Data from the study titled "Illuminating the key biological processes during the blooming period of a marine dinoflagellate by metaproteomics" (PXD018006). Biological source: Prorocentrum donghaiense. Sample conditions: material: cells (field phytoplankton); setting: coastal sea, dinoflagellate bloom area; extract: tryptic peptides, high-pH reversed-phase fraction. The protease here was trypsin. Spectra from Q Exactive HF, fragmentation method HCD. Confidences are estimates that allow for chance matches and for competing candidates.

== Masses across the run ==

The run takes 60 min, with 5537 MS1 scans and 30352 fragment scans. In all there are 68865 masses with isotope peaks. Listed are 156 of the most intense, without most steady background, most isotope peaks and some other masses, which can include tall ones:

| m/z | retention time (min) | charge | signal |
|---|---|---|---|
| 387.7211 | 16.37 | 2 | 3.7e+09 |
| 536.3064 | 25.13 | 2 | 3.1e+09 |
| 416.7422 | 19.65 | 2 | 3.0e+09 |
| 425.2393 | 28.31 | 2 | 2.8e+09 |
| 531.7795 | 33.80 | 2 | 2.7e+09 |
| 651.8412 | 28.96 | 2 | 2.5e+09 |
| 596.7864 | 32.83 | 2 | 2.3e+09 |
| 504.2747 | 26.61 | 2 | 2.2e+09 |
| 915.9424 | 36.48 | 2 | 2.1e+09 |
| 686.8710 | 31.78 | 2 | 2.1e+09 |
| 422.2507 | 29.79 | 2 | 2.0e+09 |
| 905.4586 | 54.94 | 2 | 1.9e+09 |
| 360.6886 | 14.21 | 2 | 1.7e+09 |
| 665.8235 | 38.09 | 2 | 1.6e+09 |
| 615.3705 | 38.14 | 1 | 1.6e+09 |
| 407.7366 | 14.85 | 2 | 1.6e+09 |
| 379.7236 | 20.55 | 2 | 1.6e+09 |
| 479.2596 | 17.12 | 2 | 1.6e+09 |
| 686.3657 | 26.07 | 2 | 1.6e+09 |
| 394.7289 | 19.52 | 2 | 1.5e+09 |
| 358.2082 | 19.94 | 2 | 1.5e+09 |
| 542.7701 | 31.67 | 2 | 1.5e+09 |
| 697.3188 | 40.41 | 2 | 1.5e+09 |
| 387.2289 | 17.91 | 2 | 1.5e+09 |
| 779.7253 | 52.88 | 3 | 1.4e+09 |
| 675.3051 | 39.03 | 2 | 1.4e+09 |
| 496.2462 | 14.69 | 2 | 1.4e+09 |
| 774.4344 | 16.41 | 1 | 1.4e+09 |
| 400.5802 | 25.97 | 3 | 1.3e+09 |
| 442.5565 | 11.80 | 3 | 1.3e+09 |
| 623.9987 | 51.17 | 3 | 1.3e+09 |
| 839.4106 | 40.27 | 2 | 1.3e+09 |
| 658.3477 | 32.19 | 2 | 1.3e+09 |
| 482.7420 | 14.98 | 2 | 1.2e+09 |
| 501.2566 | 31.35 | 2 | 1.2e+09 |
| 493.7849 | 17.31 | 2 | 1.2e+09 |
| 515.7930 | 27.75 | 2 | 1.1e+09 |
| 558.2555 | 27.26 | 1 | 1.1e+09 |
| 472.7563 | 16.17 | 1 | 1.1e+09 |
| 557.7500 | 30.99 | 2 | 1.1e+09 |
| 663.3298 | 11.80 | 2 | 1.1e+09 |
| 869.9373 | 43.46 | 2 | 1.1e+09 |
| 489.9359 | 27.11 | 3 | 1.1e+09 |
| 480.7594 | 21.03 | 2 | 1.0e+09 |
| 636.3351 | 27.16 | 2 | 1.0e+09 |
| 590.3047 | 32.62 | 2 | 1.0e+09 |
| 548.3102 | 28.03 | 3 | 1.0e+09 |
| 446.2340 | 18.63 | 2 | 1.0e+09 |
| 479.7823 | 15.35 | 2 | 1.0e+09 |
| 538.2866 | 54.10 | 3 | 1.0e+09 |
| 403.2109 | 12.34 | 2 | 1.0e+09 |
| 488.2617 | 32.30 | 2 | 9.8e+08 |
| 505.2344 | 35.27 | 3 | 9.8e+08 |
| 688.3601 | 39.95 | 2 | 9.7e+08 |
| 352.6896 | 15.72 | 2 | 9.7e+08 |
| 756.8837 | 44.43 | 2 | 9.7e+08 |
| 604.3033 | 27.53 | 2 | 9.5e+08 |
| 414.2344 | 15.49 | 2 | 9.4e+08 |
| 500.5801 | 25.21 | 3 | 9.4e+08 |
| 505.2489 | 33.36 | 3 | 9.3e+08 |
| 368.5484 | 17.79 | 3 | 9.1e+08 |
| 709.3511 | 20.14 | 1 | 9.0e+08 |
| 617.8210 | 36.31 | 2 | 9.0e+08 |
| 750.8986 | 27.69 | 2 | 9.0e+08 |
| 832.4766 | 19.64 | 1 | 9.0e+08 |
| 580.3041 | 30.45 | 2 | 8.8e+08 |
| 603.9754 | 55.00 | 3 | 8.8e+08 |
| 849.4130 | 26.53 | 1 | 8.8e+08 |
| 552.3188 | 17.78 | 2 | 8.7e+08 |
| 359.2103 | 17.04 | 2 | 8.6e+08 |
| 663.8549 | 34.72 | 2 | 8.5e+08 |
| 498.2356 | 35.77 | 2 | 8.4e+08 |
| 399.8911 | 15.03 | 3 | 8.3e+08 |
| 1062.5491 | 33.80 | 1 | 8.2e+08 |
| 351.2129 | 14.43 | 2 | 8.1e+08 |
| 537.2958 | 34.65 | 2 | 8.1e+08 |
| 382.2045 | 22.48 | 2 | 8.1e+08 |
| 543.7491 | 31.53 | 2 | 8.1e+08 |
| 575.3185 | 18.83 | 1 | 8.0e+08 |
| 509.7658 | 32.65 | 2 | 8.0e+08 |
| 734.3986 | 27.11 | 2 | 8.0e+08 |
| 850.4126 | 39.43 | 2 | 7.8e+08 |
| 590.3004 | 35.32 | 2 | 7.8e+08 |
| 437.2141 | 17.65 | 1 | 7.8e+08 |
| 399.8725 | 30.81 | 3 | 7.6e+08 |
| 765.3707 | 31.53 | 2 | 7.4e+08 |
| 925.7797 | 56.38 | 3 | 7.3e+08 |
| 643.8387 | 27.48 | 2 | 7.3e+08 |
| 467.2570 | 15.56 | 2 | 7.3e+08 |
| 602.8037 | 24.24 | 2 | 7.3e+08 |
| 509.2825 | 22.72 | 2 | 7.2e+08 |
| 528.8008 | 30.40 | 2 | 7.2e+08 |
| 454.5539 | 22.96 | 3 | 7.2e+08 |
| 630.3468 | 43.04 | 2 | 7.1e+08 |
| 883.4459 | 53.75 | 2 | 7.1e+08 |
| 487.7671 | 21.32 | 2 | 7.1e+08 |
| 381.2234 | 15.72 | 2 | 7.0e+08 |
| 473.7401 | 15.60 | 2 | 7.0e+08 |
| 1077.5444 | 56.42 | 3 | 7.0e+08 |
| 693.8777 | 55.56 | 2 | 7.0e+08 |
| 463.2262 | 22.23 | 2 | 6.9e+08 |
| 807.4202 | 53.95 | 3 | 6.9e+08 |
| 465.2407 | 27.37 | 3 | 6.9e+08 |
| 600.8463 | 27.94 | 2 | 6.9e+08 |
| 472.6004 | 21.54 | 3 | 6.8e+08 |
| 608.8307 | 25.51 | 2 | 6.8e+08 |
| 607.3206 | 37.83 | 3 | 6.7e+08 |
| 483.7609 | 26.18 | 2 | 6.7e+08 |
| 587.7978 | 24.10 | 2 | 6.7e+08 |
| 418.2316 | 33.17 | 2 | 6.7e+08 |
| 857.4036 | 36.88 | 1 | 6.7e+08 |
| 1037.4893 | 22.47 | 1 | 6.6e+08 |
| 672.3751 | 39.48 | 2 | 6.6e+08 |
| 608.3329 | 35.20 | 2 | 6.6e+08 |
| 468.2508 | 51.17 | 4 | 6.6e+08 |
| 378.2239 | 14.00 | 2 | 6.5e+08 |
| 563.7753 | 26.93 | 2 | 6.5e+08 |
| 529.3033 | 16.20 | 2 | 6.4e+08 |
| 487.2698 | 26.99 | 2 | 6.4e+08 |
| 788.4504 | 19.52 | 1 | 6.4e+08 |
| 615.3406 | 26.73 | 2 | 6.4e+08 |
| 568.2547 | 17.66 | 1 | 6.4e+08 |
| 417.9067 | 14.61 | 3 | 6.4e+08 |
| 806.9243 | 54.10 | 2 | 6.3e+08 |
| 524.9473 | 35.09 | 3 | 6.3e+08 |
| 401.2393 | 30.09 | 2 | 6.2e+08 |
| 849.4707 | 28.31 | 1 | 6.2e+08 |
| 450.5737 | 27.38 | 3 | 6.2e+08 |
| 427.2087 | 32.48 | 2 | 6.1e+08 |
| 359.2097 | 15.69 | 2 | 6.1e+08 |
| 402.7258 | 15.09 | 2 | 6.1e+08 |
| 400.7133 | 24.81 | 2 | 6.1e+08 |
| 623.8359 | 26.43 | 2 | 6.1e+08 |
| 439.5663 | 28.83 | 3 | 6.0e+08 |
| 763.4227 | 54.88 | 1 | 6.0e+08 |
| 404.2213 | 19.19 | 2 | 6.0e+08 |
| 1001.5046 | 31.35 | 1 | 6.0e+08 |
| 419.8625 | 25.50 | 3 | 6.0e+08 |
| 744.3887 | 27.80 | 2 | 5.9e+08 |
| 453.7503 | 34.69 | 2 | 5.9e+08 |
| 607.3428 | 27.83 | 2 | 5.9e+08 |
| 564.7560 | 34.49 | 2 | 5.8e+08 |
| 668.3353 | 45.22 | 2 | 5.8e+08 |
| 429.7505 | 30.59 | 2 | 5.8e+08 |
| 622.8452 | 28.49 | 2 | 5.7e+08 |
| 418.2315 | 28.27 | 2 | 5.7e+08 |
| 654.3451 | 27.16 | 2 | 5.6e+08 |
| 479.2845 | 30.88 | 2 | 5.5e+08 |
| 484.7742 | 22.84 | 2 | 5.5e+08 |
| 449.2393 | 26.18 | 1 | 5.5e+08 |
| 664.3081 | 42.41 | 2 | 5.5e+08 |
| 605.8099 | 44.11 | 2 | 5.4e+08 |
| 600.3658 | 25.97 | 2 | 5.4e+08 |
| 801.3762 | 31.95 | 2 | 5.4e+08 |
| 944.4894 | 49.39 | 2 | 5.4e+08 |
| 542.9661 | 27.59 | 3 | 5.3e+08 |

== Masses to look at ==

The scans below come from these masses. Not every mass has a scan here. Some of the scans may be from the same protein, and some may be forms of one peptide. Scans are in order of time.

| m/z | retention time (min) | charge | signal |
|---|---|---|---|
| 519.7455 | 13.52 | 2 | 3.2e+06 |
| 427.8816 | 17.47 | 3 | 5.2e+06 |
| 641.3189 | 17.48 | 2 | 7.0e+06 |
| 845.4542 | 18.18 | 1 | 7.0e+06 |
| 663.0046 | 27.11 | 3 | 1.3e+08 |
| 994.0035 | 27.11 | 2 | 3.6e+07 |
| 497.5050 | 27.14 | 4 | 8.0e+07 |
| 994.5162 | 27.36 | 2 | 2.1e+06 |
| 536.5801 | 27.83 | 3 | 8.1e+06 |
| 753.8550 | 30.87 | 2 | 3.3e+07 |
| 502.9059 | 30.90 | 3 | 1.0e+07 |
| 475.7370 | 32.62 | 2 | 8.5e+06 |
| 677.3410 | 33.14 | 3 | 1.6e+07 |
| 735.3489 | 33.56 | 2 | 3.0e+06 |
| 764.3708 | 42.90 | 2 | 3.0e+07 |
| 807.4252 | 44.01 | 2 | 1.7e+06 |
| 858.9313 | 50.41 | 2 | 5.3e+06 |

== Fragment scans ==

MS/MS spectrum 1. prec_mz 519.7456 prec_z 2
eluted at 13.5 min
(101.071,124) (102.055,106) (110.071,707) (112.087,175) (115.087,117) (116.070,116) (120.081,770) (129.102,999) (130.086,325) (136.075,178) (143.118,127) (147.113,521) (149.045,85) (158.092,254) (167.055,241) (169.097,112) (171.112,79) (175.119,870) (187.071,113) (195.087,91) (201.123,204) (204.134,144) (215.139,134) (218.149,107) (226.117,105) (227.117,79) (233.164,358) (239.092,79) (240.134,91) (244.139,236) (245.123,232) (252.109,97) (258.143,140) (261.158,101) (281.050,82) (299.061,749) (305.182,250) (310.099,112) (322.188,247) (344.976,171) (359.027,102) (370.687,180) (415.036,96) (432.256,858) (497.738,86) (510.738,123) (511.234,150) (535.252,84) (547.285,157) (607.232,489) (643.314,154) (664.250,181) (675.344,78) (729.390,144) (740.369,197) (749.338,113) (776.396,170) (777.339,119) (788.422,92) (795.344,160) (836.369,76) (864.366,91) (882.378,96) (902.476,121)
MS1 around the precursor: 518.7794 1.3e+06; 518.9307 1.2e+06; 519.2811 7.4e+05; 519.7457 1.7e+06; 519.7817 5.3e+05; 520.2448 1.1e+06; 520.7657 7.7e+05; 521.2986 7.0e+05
First choice: QYAEDGLSR (70%)
Ions assigned:
(101.071,124) [a1] (102.055,106) [immonium E] (110.071,707) [none] (112.087,175) [immonium R-NH3] (115.087,117) [none] (116.070,116) [none] (120.081,770) [none] (129.102,999) [none] (130.086,325) [none] (136.075,178) [immonium Y] (143.118,127) [none] (147.113,521) [none] (149.045,85) [none] (158.092,254) [y1-NH3] (167.055,241) [none] (169.097,112) [none] (171.112,79) [none] (175.119,870) [y1] (187.071,113) [none] (195.087,91) [none] (201.123,204) [none] (204.134,144) [none] (215.139,134) [none] (218.149,107) [none] (226.117,105) [none] (227.117,79) [none] (233.164,358) [none] (239.092,79) [none] (240.134,91) [GLS-H2O internal] (244.139,236) [y2-H2O] (245.123,232) [y2-NH3] (252.109,97) [none] (258.143,140) [GLS internal] (261.158,101) [none] (281.050,82) [none] (299.061,749) [none] (305.182,250) [none] (310.099,112) [none] (322.188,247) [none] (344.976,171) [none] (359.027,102) [none] (370.687,180) [none] (415.036,96) [none] (432.256,858) [y4] (497.738,86) [none] (510.738,123) [p-H2O++] (511.234,150) [p-NH3++] (535.252,84) [none] (547.285,157) [y5] (607.232,489) [b5] (643.314,154) [none] (664.250,181) [b6] (675.344,78) [none] (729.390,144) [none] (740.369,197) [none] (749.338,113) [none] (776.396,170) [none] (777.339,119) [b7] (788.422,92) [none] (795.344,160) [none] (836.369,76) [none] (864.366,91) [b8] (882.378,96) [none] (902.476,121) [none]

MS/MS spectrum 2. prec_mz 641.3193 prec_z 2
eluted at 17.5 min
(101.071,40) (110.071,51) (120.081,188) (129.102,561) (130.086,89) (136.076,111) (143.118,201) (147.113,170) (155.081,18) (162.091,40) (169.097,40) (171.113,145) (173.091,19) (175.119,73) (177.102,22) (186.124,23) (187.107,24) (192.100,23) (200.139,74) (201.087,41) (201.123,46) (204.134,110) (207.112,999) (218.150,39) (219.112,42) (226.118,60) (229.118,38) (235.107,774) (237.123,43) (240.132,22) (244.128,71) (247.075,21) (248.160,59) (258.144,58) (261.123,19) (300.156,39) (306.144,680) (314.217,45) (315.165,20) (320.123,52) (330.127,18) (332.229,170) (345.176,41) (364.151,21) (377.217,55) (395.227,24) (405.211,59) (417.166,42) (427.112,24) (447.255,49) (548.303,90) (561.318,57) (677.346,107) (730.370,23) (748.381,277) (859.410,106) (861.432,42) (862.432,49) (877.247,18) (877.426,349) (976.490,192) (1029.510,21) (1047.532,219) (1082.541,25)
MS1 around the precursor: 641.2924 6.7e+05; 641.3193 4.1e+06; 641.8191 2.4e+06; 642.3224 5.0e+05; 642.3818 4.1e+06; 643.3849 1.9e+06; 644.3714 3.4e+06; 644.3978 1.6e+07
First choice: SFAVEAETDKGK (99%)
Ions assigned:
(101.071,40) [none] (110.071,51) [none] (120.081,188) [immonium F] (129.102,561) [y1-H2O] (130.086,89) [y1-NH3] (136.076,111) [none] (143.118,201) [AV-CO internal] (147.113,170) [y1] (155.081,18) [none] (162.091,40) [none] (169.097,40) [none] (171.113,145) [AV internal] (173.091,19) [EA-CO internal] (175.119,73) [none] (177.102,22) [none] (186.124,23) [y2-H2O] (187.107,24) [y2-NH3] (192.100,23) [none] (200.139,74) [none] (201.087,41) [EA internal] (201.123,46) [VE-CO internal] (204.134,110) [y2] (207.112,999) [a2] (218.150,39) [none] (219.112,42) [FA internal] (226.118,60) [none] (229.118,38) [VE internal] (235.107,774) [b2] (237.123,43) [none] (240.132,22) [none] (244.128,71) [DK internal] (247.075,21) [none] (248.160,59) [none] (258.144,58) [none] (261.123,19) [none] (300.156,39) [AVE internal] (306.144,680) [b3] (314.217,45) [y3-H2O] (315.165,20) [none] (320.123,52) [none] (330.127,18) [EAE internal] (332.229,170) [y3] (345.176,41) [TDK internal] (364.151,21) [none] (377.217,55) [a4] (395.227,24) [none] (405.211,59) [b4] (417.166,42) [none] (427.112,24) [none] (447.255,49) [y4] (548.303,90) [y5] (561.318,57) [none] (677.346,107) [y6] (730.370,23) [y7-H2O] (748.381,277) [y7] (859.410,106) [y8-H2O] (861.432,42) [none] (862.432,49) [none] (877.247,18) [none] (877.426,349) [y8] (976.490,192) [y9] (1029.510,21) [y10-H2O] (1047.532,219) [y10] (1082.541,25) [none]

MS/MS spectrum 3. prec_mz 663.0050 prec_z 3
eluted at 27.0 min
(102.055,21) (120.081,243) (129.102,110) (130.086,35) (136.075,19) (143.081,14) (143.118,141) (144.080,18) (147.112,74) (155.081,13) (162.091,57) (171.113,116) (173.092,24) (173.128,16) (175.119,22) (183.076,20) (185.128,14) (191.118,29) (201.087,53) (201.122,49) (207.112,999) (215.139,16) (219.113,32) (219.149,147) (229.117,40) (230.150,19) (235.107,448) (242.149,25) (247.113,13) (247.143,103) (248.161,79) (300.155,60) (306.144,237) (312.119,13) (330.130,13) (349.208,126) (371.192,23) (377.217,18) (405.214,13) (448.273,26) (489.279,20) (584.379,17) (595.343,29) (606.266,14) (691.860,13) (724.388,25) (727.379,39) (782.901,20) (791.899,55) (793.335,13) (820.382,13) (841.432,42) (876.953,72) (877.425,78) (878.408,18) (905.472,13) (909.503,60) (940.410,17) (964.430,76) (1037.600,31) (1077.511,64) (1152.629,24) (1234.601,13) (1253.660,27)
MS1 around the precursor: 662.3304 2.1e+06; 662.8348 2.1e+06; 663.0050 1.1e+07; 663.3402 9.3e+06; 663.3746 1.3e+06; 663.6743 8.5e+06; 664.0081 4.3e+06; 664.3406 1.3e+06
Relative to scan 2, the neutral mass is about 705.37 Da heavier. Recurring here: that scan's b2, b3, b4 and y1. Shifted by that mass: that scan's y2 to 909.503 (y8 here), y3 to 1037.600 (y9 here), y4 to 1152.629 (y10 here), y5 to 1253.660 (y11 here).
First choice: SFAVEAETDKGKEFVTTK (99%)
Ions assigned:
(102.055,21) [immonium E] (120.081,243) [immonium F] (129.102,110) [y1-H2O] (130.086,35) [y1-NH3] (136.075,19) [none] (143.081,14) [none] (143.118,141) [AV-CO internal] (144.080,18) [none] (147.112,74) [y1] (155.081,13) [none] (162.091,57) [none] (171.113,116) [AV internal] (173.092,24) [EA-CO internal] (173.128,16) [VT-CO internal] (175.119,22) [none] (183.076,20) [EA-H2O internal] (185.128,14) [none] (191.118,29) [FA-CO internal] (201.087,53) [EA internal] (201.122,49) [VT internal] (207.112,999) [a2] (215.139,16) [none] (219.113,32) [FA internal] (219.149,147) [FV-CO internal] (229.117,40) [VE internal] (230.150,19) [y2-H2O] (235.107,448) [b2] (242.149,25) [none] (247.113,13) [none] (247.143,103) [FV internal] (248.161,79) [y2] (300.155,60) [AVE internal] (306.144,237) [b3] (312.119,13) [EAE-H2O internal] (330.130,13) [EAE internal] (349.208,126) [y3] (371.192,23) [AVEA internal] (377.217,18) [a4] (405.214,13) [b4] (448.273,26) [y4] (489.279,20) [none] (584.379,17) [none] (595.343,29) [y5] (606.266,14) [none] (691.860,13) [y12++] (724.388,25) [y6] (727.379,39) [y13++] (782.901,20) [y14-H2O++] (791.899,55) [y14++] (793.335,13) [none] (820.382,13) [none] (841.432,42) [y15++] (876.953,72) [y16++] (877.425,78) [none] (878.408,18) [none] (905.472,13) [none] (909.503,60) [y8] (940.410,17) [none] (964.430,76) [none] (1037.600,31) [y9] (1077.511,64) [none] (1152.629,24) [y10] (1234.601,13) [none] (1253.660,27) [y11]

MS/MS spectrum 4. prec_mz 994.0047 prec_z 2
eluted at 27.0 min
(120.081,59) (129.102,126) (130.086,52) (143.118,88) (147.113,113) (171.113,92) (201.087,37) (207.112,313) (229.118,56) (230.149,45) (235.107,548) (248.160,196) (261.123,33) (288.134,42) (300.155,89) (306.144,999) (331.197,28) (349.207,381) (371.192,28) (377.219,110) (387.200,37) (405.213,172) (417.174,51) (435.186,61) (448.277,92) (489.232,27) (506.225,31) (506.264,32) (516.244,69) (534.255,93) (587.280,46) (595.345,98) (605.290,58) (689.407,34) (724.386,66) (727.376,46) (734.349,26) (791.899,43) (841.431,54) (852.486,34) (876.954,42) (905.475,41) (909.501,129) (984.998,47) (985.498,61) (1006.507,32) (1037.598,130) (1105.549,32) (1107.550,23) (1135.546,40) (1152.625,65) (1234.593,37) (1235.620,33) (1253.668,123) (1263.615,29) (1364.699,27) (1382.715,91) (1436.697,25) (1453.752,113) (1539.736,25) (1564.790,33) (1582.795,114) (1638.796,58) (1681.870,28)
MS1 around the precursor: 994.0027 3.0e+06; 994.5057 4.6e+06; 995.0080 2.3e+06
The same neutral mass as scan 3, in a different charge state and at about the same time. Shared peaks include that scan's y8, y9, y10, y11, y13++, y14++, y15++ and y16++.
First choice: SFAVEAETDKGKEFVTTK (99%)
Ions assigned:
(120.081,59) [immonium F] (129.102,126) [y1-H2O] (130.086,52) [y1-NH3] (143.118,88) [AV-CO internal] (147.113,113) [y1] (171.113,92) [AV internal] (201.087,37) [EA internal] (207.112,313) [a2] (229.118,56) [VE internal] (230.149,45) [y2-H2O] (235.107,548) [b2] (248.160,196) [y2] (261.123,33) [none] (288.134,42) [b3-H2O] (300.155,89) [AVE internal] (306.144,999) [b3] (331.197,28) [y3-H2O] (349.207,381) [y3] (371.192,28) [AVEA internal] (377.219,110) [a4] (387.200,37) [b4-H2O] (405.213,172) [b4] (417.174,51) [none] (435.186,61) [none] (448.277,92) [y4] (489.232,27) [none] (506.225,31) [none] (506.264,32) [none] (516.244,69) [b5-H2O] (534.255,93) [b5] (587.280,46) [b6-H2O] (595.345,98) [y5] (605.290,58) [b6] (689.407,34) [none] (724.386,66) [y6] (727.376,46) [y13++] (734.349,26) [none] (791.899,43) [y14++] (841.431,54) [y15++] (852.486,34) [y7] (876.954,42) [y16++] (905.475,41) [none] (909.501,129) [y8] (984.998,47) [p-H2O++] (985.498,61) [p-NH3++] (1006.507,32) [none] (1037.598,130) [y9] (1105.549,32) [none] (1107.550,23) [none] (1135.546,40) [none] (1152.625,65) [y10] (1234.593,37) [none] (1235.620,33) [a12] (1253.668,123) [y11] (1263.615,29) [b12] (1364.699,27) [y12-H2O] (1382.715,91) [y12] (1436.697,25) [none] (1453.752,113) [y13] (1539.736,25) [b14] (1564.790,33) [y14-H2O] (1582.795,114) [y14] (1638.796,58) [b15] (1681.870,28) [y15]

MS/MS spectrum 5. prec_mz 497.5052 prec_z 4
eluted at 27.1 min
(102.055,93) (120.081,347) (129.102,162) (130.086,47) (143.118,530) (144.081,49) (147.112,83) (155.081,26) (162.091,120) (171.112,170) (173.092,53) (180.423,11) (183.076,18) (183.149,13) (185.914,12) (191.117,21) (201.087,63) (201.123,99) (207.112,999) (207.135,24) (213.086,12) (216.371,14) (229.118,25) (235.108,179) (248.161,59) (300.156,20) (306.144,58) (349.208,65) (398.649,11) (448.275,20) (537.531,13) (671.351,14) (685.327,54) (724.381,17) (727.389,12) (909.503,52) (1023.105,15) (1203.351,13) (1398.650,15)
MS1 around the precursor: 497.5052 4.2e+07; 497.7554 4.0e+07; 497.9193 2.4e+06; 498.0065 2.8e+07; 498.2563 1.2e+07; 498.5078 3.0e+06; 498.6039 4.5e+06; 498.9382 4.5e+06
Same neutral mass as scan 3, in a different charge state and at about the same time. The peaks in common include scan 3's b2, b3, y1, y2, y3, y4, y6 and y8.
First choice: SFAVEAETDKGKEFVTTK (99%)
Ions assigned:
(102.055,93) [immonium E] (120.081,347) [immonium F] (129.102,162) [y1-H2O] (130.086,47) [y1-NH3] (143.118,530) [AV-CO internal] (144.081,49) [none] (147.112,83) [y1] (155.081,26) [none] (162.091,120) [none] (171.112,170) [AV internal] (173.092,53) [EA-CO internal] (180.423,11) [none] (183.076,18) [EA-H2O internal] (183.149,13) [none] (185.914,12) [none] (191.117,21) [none] (201.087,63) [EA internal] (201.123,99) [VT internal] (207.112,999) [a2] (207.135,24) [none] (213.086,12) [none] (216.371,14) [none] (229.118,25) [VE internal] (235.108,179) [b2] (248.161,59) [y2] (300.156,20) [AVE internal] (306.144,58) [b3] (349.208,65) [y3] (398.649,11) [none] (448.275,20) [y4] (537.531,13) [none] (671.351,14) [none] (685.327,54) [none] (724.381,17) [y6] (727.389,12) [none] (909.503,52) [y8] (1023.105,15) [none] (1203.351,13) [none] (1398.650,15) [none]

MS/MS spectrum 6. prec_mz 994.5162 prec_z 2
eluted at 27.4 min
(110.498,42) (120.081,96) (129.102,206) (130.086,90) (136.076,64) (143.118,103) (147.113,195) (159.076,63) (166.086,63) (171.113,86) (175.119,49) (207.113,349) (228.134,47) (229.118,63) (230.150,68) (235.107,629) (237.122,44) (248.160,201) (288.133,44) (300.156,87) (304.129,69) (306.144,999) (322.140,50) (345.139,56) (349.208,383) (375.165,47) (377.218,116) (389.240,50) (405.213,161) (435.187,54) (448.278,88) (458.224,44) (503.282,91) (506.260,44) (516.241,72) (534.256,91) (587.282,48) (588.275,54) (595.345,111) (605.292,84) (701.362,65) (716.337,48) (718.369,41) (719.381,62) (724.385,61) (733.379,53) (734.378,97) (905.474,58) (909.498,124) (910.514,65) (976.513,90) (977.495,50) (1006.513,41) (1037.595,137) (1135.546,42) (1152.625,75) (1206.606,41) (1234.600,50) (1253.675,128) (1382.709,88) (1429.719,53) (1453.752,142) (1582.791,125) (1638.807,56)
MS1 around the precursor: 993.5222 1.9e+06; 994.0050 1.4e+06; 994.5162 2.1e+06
First choice: SFAVEAETDKGKEFVTTK with an M+1 precursor (90%)
Ions assigned:
(110.498,42) [none] (120.081,96) [immonium F] (129.102,206) [y1-H2O] (130.086,90) [y1-NH3] (136.076,64) [none] (143.118,103) [AV-CO internal] (147.113,195) [y1] (159.076,63) [none] (166.086,63) [none] (171.113,86) [AV internal] (175.119,49) [none] (207.113,349) [a2] (228.134,47) [none] (229.118,63) [VE internal] (230.150,68) [y2-H2O] (235.107,629) [b2] (237.122,44) [none] (248.160,201) [y2] (288.133,44) [b3-H2O] (300.156,87) [AVE internal] (304.129,69) [none] (306.144,999) [b3] (322.140,50) [none] (345.139,56) [none] (349.208,383) [y3] (375.165,47) [none] (377.218,116) [a4] (389.240,50) [none] (405.213,161) [b4] (435.187,54) [none] (448.278,88) [y4] (458.224,44) [none] (503.282,91) [none] (506.260,44) [a5] (516.241,72) [b5-H2O] (534.256,91) [b5] (587.282,48) [b6-H2O] (588.275,54) [none] (595.345,111) [y5] (605.292,84) [b6] (701.362,65) [none] (716.337,48) [none] (718.369,41) [y13-H2O++] (719.381,62) [none] (724.385,61) [y6] (733.379,53) [none] (734.378,97) [none] (905.474,58) [none] (909.498,124) [y8] (910.514,65) [none] (976.513,90) [none] (977.495,50) [none] (1006.513,41) [none] (1037.595,137) [y9] (1135.546,42) [none] (1152.625,75) [y10] (1206.606,41) [none] (1234.600,50) [none] (1253.675,128) [y11] (1382.709,88) [y12] (1429.719,53) [none] (1453.752,142) [y13] (1582.791,125) [y14] (1638.807,56) [b15]

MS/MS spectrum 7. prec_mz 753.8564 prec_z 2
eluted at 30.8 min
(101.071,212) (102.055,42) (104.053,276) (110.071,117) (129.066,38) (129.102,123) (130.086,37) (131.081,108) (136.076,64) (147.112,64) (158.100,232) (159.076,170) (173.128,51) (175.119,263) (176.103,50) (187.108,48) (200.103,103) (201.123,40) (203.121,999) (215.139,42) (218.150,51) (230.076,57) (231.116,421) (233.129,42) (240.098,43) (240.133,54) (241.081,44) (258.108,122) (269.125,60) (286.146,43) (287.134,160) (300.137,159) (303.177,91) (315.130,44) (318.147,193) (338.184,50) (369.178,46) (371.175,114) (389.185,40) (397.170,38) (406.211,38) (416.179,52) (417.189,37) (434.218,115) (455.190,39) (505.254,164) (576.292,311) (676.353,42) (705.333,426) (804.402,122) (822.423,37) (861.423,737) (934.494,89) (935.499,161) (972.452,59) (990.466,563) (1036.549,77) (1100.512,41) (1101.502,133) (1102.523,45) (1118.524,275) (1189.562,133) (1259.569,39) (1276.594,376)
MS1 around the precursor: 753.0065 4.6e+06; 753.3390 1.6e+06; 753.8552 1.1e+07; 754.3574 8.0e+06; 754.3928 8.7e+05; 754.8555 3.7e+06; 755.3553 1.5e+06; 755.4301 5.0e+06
First choice: MVSAQEGVEAAMQR (99%)
Ions assigned:
(101.071,212) [immonium Q] (102.055,42) [immonium E] (104.053,276) [immonium M] (110.071,117) [none] (129.066,38) [none] (129.102,123) [none] (130.086,37) [none] (131.081,108) [SA-CO internal] (136.076,64) [none] (147.112,64) [none] (158.100,232) [none] (159.076,170) [SA internal] (173.128,51) [none] (175.119,263) [y1] (176.103,50) [none] (187.108,48) [VS internal] (200.103,103) [AQ internal] (201.123,40) [none] (203.121,999) [a2] (215.139,42) [none] (218.150,51) [none] (230.076,57) [none] (231.116,421) [b2] (233.129,42) [none] (240.098,43) [QE-H2O internal] (240.133,54) [none] (241.081,44) [none] (258.108,122) [QE internal] (269.125,60) [SAQ-H2O internal] (286.146,43) [none] (287.134,160) [SAQ internal] (300.137,159) [b3-H2O] (303.177,91) [y2] (315.130,44) [QEG internal] (318.147,193) [b3] (338.184,50) [none] (369.178,46) [none] (371.175,114) [b4-H2O] (389.185,40) [b4] (397.170,38) [none] (406.211,38) [none] (416.179,52) [SAQE internal] (417.189,37) [y3-NH3] (434.218,115) [y3] (455.190,39) [none] (505.254,164) [y4] (576.292,311) [y5] (676.353,42) [none] (705.333,426) [y6] (804.402,122) [y7] (822.423,37) [none] (861.423,737) [y8] (934.494,89) [none] (935.499,161) [none] (972.452,59) [y9-H2O] (990.466,563) [y9] (1036.549,77) [none] (1100.512,41) [y10-H2O] (1101.502,133) [y10-NH3] (1102.523,45) [none] (1118.524,275) [y10] (1189.562,133) [y11] (1259.569,39) [y12-NH3] (1276.594,376) [y12]

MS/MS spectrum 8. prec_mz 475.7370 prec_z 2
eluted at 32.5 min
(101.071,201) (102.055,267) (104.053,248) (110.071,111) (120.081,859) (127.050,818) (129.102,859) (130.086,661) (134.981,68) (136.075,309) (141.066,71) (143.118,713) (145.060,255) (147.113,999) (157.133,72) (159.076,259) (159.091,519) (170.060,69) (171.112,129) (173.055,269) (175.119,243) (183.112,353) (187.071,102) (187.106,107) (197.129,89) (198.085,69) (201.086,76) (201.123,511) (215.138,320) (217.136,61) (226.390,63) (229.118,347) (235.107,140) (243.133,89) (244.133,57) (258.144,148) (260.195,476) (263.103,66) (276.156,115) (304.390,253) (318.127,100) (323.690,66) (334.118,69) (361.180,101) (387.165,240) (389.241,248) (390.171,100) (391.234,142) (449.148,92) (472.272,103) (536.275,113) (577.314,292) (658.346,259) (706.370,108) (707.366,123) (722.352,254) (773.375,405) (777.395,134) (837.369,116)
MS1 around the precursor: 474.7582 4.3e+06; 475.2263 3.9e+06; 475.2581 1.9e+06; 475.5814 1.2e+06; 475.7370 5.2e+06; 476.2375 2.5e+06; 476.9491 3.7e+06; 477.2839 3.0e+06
First choice: LDWM(ox)LEK (99%)
Ions assigned:
(101.071,201) [none] (102.055,267) [immonium E] (104.053,248) [immonium M] (110.071,111) [none] (120.081,859) [none] (127.050,818) [none] (129.102,859) [y1-H2O] (130.086,661) [y1-NH3] (134.981,68) [none] (136.075,309) [none] (141.066,71) [none] (143.118,713) [none] (145.060,255) [none] (147.113,999) [y1] (157.133,72) [none] (159.076,259) [none] (159.091,519) [immonium W] (170.060,69) [none] (171.112,129) [none] (173.055,269) [none] (175.119,243) [none] (183.112,353) [none] (187.071,102) [none] (187.106,107) [none] (197.129,89) [none] (198.085,69) [none] (201.086,76) [none] (201.123,511) [a2] (215.138,320) [none] (217.136,61) [none] (226.390,63) [none] (229.118,347) [b2] (235.107,140) [none] (243.133,89) [none] (244.133,57) [none] (258.144,148) [y2-H2O] (260.195,476) [none] (263.103,66) [none] (276.156,115) [y2] (304.390,253) [none] (318.127,100) [none] (323.690,66) [none] (334.118,69) [none] (361.180,101) [none] (387.165,240) [none] (389.241,248) [y3] (390.171,100) [M(ox)LE internal] (391.234,142) [none] (449.148,92) [DWM(ox) internal] (472.272,103) [none] (536.275,113) [y4] (577.314,292) [none] (658.346,259) [none] (706.370,108) [none] (707.366,123) [none] (722.352,254) [y5] (773.375,405) [none] (777.395,134) [none] (837.369,116) [y6]

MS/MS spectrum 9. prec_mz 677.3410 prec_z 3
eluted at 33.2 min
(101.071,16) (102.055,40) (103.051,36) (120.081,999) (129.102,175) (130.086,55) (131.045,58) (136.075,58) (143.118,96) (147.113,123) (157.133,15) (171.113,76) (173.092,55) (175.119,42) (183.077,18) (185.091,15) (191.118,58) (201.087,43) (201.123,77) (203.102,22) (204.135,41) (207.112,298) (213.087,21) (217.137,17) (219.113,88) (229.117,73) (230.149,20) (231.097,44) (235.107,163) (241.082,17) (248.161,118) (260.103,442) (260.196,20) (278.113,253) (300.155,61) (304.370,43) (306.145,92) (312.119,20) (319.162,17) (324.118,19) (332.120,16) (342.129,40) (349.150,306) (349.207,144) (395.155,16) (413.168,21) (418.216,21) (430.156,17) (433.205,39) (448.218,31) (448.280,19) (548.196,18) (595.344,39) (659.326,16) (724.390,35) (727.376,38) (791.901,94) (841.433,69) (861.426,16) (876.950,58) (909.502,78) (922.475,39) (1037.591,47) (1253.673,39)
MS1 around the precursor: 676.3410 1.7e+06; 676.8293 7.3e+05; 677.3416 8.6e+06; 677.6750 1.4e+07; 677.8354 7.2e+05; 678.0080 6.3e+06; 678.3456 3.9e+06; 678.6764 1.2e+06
Relative to scan 4, the neutral mass is about 43.01 Da heavier. Shared peaks include scan 4's y6, y8, y9, y11, y13++, y14++, y15++ and y16++. Shifted by that mass: that scan's b2 to 278.113, b3 to 349.150, b4 to 448.218.
First choice: (carb)-SFAVEAETDKGKEFVTTK (90%)
Ions assigned:
(101.071,16) [none] (102.055,40) [immonium E] (103.051,36) [a1] (120.081,999) [immonium F] (129.102,175) [y1-H2O] (130.086,55) [y1-NH3] (131.045,58) [b1] (136.075,58) [none] (143.118,96) [AV-CO internal] (147.113,123) [y1] (157.133,15) [none] (171.113,76) [AV internal] (173.092,55) [EA-CO internal] (175.119,42) [none] (183.077,18) [EA-H2O internal] (185.091,15) [TT-H2O internal] (191.118,58) [FA-CO internal] (201.087,43) [EA internal] (201.123,77) [VT internal] (203.102,22) [TT internal] (204.135,41) [none] (207.112,298) [none] (213.087,21) [ET-H2O internal] (217.137,17) [none] (219.113,88) [FA internal] (229.117,73) [VE internal] (230.149,20) [y2-H2O] (231.097,44) [ET internal] (235.107,163) [none] (241.082,17) [none] (248.161,118) [y2] (260.103,442) [b2-H2O] (260.196,20) [none] (278.113,253) [b2] (300.155,61) [AVE internal] (304.370,43) [none] (306.145,92) [none] (312.119,20) [none] (319.162,17) [none] (324.118,19) [none] (332.120,16) [none] (342.129,40) [none] (349.150,306) [b3] (349.207,144) [y3] (395.155,16) [none] (413.168,21) [none] (418.216,21) [none] (430.156,17) [none] (433.205,39) [none] (448.218,31) [b4] (448.280,19) [y4] (548.196,18) [none] (595.344,39) [y5] (659.326,16) [none] (724.390,35) [y6] (727.376,38) [y13++] (791.901,94) [y14++] (841.433,69) [y15++] (861.426,16) [none] (876.950,58) [y16++] (909.502,78) [y8] (922.475,39) [none] (1037.591,47) [y9] (1253.673,39) [y11]

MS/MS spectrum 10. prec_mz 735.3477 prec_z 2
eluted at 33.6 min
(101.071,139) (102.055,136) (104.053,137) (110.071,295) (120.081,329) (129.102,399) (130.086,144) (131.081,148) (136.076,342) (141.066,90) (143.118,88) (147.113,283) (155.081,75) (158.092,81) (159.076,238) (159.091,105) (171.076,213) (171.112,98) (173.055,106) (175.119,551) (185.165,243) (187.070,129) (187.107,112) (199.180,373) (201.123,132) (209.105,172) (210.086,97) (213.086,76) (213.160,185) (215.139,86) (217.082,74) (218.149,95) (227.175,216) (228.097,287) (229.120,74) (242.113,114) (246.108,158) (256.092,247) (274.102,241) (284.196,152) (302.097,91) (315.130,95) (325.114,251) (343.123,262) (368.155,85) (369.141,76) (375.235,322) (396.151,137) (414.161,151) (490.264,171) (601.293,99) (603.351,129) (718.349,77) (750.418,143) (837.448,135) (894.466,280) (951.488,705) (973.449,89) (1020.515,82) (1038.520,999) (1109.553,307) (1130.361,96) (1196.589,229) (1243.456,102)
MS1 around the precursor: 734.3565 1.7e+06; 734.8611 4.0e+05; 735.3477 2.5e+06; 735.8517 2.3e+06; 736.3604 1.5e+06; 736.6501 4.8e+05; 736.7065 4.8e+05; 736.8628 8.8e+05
First choice: DGTSASGGSFLDTVR (99%)
Ions assigned:
(101.071,139) [none] (102.055,136) [none] (104.053,137) [none] (110.071,295) [none] (120.081,329) [immonium F] (129.102,399) [none] (130.086,144) [none] (131.081,148) [GT-CO internal] (136.076,342) [none] (141.066,90) [GT-H2O internal] (143.118,88) [none] (147.113,283) [none] (155.081,75) [none] (158.092,81) [y1-NH3] (159.076,238) [GT internal] (159.091,105) [none] (171.076,213) [none] (171.112,98) [none] (173.055,106) [b2] (175.119,551) [y1] (185.165,243) [none] (187.070,129) [none] (187.107,112) [none] (199.180,373) [none] (201.123,132) [TV internal] (209.105,172) [none] (210.086,97) [none] (213.086,76) [none] (213.160,185) [none] (215.139,86) [none] (217.082,74) [DT internal] (218.149,95) [none] (227.175,216) [none] (228.097,287) [none] (229.120,74) [LD internal] (242.113,114) [none] (246.108,158) [a3] (256.092,247) [b3-H2O] (274.102,241) [b3] (284.196,152) [none] (302.097,91) [none] (315.130,95) [none] (325.114,251) [none] (343.123,262) [b4-H2O] (368.155,85) [none] (369.141,76) [none] (375.235,322) [y3] (396.151,137) [none] (414.161,151) [b5-H2O] (490.264,171) [y4] (601.293,99) [none] (603.351,129) [y5] (718.349,77) [none] (750.418,143) [y6] (837.448,135) [y7] (894.466,280) [y8] (951.488,705) [y9] (973.449,89) [none] (1020.515,82) [y10-H2O] (1038.520,999) [y10] (1109.553,307) [y11] (1130.361,96) [none] (1196.589,229) [y12] (1243.456,102) [none]

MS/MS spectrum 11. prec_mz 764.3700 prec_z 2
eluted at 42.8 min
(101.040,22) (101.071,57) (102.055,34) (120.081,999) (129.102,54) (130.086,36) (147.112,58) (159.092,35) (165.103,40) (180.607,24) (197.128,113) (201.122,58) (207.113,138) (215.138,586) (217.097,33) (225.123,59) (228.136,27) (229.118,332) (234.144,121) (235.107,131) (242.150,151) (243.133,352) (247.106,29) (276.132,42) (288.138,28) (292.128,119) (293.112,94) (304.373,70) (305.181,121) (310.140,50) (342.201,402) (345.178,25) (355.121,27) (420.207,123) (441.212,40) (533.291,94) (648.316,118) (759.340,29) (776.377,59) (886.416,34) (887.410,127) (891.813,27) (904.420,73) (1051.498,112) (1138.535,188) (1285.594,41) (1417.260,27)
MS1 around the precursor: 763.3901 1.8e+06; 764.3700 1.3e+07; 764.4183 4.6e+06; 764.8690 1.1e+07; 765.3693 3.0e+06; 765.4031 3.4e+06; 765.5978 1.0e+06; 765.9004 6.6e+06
First choice: ELFSFQQDLDASK (99%)
Ions assigned:
(101.040,22) [none] (101.071,57) [immonium Q] (102.055,34) [a1] (120.081,999) [immonium F] (129.102,54) [y1-H2O] (130.086,36) [y1-NH3] (147.112,58) [y1] (159.092,35) [none] (165.103,40) [none] (180.607,24) [none] (197.128,113) [none] (201.122,58) [DL-CO internal] (207.113,138) [FS-CO internal] (215.138,586) [a2] (217.097,33) [FS-H2O internal] (225.123,59) [b2-H2O] (228.136,27) [none] (229.118,332) [DL internal] (234.144,121) [y2] (235.107,131) [FS internal] (242.150,151) [none] (243.133,352) [b2] (247.106,29) [none] (276.132,42) [FQ internal] (288.138,28) [none] (292.128,119) [none] (293.112,94) [none] (304.373,70) [none] (305.181,121) [y3] (310.140,50) [none] (342.201,402) [none] (345.178,25) [none] (355.121,27) [none] (420.207,123) [y4] (441.212,40) [none] (533.291,94) [y5] (648.316,118) [y6] (759.340,29) [none] (776.377,59) [y7] (886.416,34) [y8-H2O] (887.410,127) [y8-NH3] (891.813,27) [none] (904.420,73) [none] (1051.498,112) [y9] (1138.535,188) [y10] (1285.594,41) [y11] (1417.260,27) [none]

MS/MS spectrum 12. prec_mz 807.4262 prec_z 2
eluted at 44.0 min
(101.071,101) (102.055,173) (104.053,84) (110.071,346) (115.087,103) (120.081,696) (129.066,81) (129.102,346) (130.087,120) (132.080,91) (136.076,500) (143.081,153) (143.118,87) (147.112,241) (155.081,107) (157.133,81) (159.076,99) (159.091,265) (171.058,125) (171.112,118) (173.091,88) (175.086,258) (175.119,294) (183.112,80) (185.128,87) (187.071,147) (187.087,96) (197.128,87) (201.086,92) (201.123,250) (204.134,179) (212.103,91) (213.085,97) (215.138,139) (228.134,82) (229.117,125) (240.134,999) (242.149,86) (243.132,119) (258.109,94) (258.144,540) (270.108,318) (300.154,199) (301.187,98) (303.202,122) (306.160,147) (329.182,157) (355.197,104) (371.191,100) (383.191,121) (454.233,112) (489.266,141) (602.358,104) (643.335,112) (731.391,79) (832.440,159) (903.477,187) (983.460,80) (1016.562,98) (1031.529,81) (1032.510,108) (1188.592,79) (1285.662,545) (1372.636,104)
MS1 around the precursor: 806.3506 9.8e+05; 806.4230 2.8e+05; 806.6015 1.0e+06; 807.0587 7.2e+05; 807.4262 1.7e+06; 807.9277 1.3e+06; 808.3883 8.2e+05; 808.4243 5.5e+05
First choice: GSLAPGDLATELGEVGK (99%)
Ions assigned:
(101.071,101) [none] (102.055,173) [immonium E] (104.053,84) [none] (110.071,346) [none] (115.087,103) [none] (120.081,696) [none] (129.066,81) [none] (129.102,346) [y1-H2O] (130.087,120) [y1-NH3] (132.080,91) [none] (136.076,500) [none] (143.081,153) [none] (143.118,87) [none] (147.112,241) [y1] (155.081,107) [none] (157.133,81) [none] (159.076,99) [none] (159.091,265) [none] (171.058,125) [none] (171.112,118) [none] (173.091,88) [none] (175.086,258) [none] (175.119,294) [none] (183.112,80) [none] (185.128,87) [none] (187.071,147) [none] (187.087,96) [none] (197.128,87) [none] (201.086,92) [none] (201.123,250) [none] (204.134,179) [y2] (212.103,91) [none] (213.085,97) [none] (215.138,139) [none] (228.134,82) [none] (229.117,125) [none] (240.134,999) [b3-H2O] (242.149,86) [none] (243.132,119) [none] (258.109,94) [none] (258.144,540) [b3] (270.108,318) [PGD internal] (300.154,199) [DLA internal] (301.187,98) [a4] (303.202,122) [y3] (306.160,147) [none] (329.182,157) [b4] (355.197,104) [none] (371.191,100) [none] (383.191,121) [PGDL internal] (454.233,112) [none] (489.266,141) [y5] (602.358,104) [none] (643.335,112) [y13++] (731.391,79) [y7] (832.440,159) [y8] (903.477,187) [y9] (983.460,80) [none] (1016.562,98) [y10] (1031.529,81) [none] (1032.510,108) [none] (1188.592,79) [none] (1285.662,545) [y13] (1372.636,104) [none]

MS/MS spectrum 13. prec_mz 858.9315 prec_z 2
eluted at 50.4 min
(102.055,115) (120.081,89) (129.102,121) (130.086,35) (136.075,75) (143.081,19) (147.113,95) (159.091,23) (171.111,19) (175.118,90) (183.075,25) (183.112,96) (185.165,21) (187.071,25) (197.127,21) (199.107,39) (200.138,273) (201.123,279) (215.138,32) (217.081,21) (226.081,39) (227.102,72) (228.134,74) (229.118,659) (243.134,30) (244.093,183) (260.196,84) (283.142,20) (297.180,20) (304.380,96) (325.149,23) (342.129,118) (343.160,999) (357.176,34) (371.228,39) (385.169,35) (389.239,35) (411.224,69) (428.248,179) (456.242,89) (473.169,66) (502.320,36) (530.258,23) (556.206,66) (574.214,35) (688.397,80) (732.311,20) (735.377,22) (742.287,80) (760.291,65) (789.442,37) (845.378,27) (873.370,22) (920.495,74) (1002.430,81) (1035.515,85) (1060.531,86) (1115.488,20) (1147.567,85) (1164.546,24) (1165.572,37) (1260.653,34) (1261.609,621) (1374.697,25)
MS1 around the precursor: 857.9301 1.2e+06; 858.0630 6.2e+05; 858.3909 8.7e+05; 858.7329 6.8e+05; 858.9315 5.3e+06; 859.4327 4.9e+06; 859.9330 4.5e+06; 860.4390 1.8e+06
First choice: no peptide assigned

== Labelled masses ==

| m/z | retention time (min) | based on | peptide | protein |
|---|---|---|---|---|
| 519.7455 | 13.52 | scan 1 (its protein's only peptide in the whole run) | QYAEDGLSR (uncertain) | ATP-dependent (S)-NAD(P)H-hydrate dehydratase (A0ABN9QYM1), if the peptide is right (rests on one peptide) |
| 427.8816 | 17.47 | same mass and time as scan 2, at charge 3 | SFAVEAETDKGK | Uncharacterized protein (A0ABN9PTQ1) |
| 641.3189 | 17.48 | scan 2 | SFAVEAETDKGK | Uncharacterized protein (A0ABN9PTQ1) |
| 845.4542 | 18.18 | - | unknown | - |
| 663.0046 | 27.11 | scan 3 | SFAVEAETDKGKEFVTTK | Uncharacterized protein (A0ABN9PTQ1) |
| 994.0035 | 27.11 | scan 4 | SFAVEAETDKGKEFVTTK | Uncharacterized protein (A0ABN9PTQ1) |
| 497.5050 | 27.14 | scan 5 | SFAVEAETDKGKEFVTTK | Uncharacterized protein (A0ABN9PTQ1) |
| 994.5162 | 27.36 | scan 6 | SFAVEAETDKGKEFVTTK with an M+1 precursor | Uncharacterized protein (A0ABN9PTQ1) |
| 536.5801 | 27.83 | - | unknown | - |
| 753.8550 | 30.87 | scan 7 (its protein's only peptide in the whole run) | MVSAQEGVEAAMQR | Uncharacterized protein (A0ABN9WN62) (rests on one peptide) |
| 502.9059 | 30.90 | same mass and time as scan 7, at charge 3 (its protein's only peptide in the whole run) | MVSAQEGVEAAMQR | Uncharacterized protein (A0ABN9WN62) (rests on one peptide) |
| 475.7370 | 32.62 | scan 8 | LDWM(ox)LEK | Uncharacterized protein (A0ABN9YA23) |
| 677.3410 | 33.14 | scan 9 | (carb)-SFAVEAETDKGKEFVTTK | Uncharacterized protein (A0ABN9PTQ1) |
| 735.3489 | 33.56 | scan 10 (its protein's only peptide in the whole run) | DGTSASGGSFLDTVR | Peptidase A1 domain-containing protein (A0ABN9SD78) (rests on one peptide) |
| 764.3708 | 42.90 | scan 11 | ELFSFQQDLDASK | phenylalanine--tRNA ligase (A0ABN9QH69) |
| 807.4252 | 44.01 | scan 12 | GSLAPGDLATELGEVGK | phenylalanine--tRNA ligase (A0ABN9QH69) |
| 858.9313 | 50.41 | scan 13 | unknown | - |

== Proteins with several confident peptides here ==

- Scans 2, 3, 4, 5, 6 and 9: 2 peptides of Uncharacterized protein (PCOR1329_LOCUS5913, A0ABN9PTQ1, Prorocentrum cordatum). These scans cover residues 129-146 of its 642 residues.
- Scans 11 and 12: 2 peptides of phenylalanine--tRNA ligase (PCOR1329_LOCUS10351, A0ABN9QH69, Prorocentrum cordatum). These scans cover residues 371-387 and 759-771 of its 785 residues.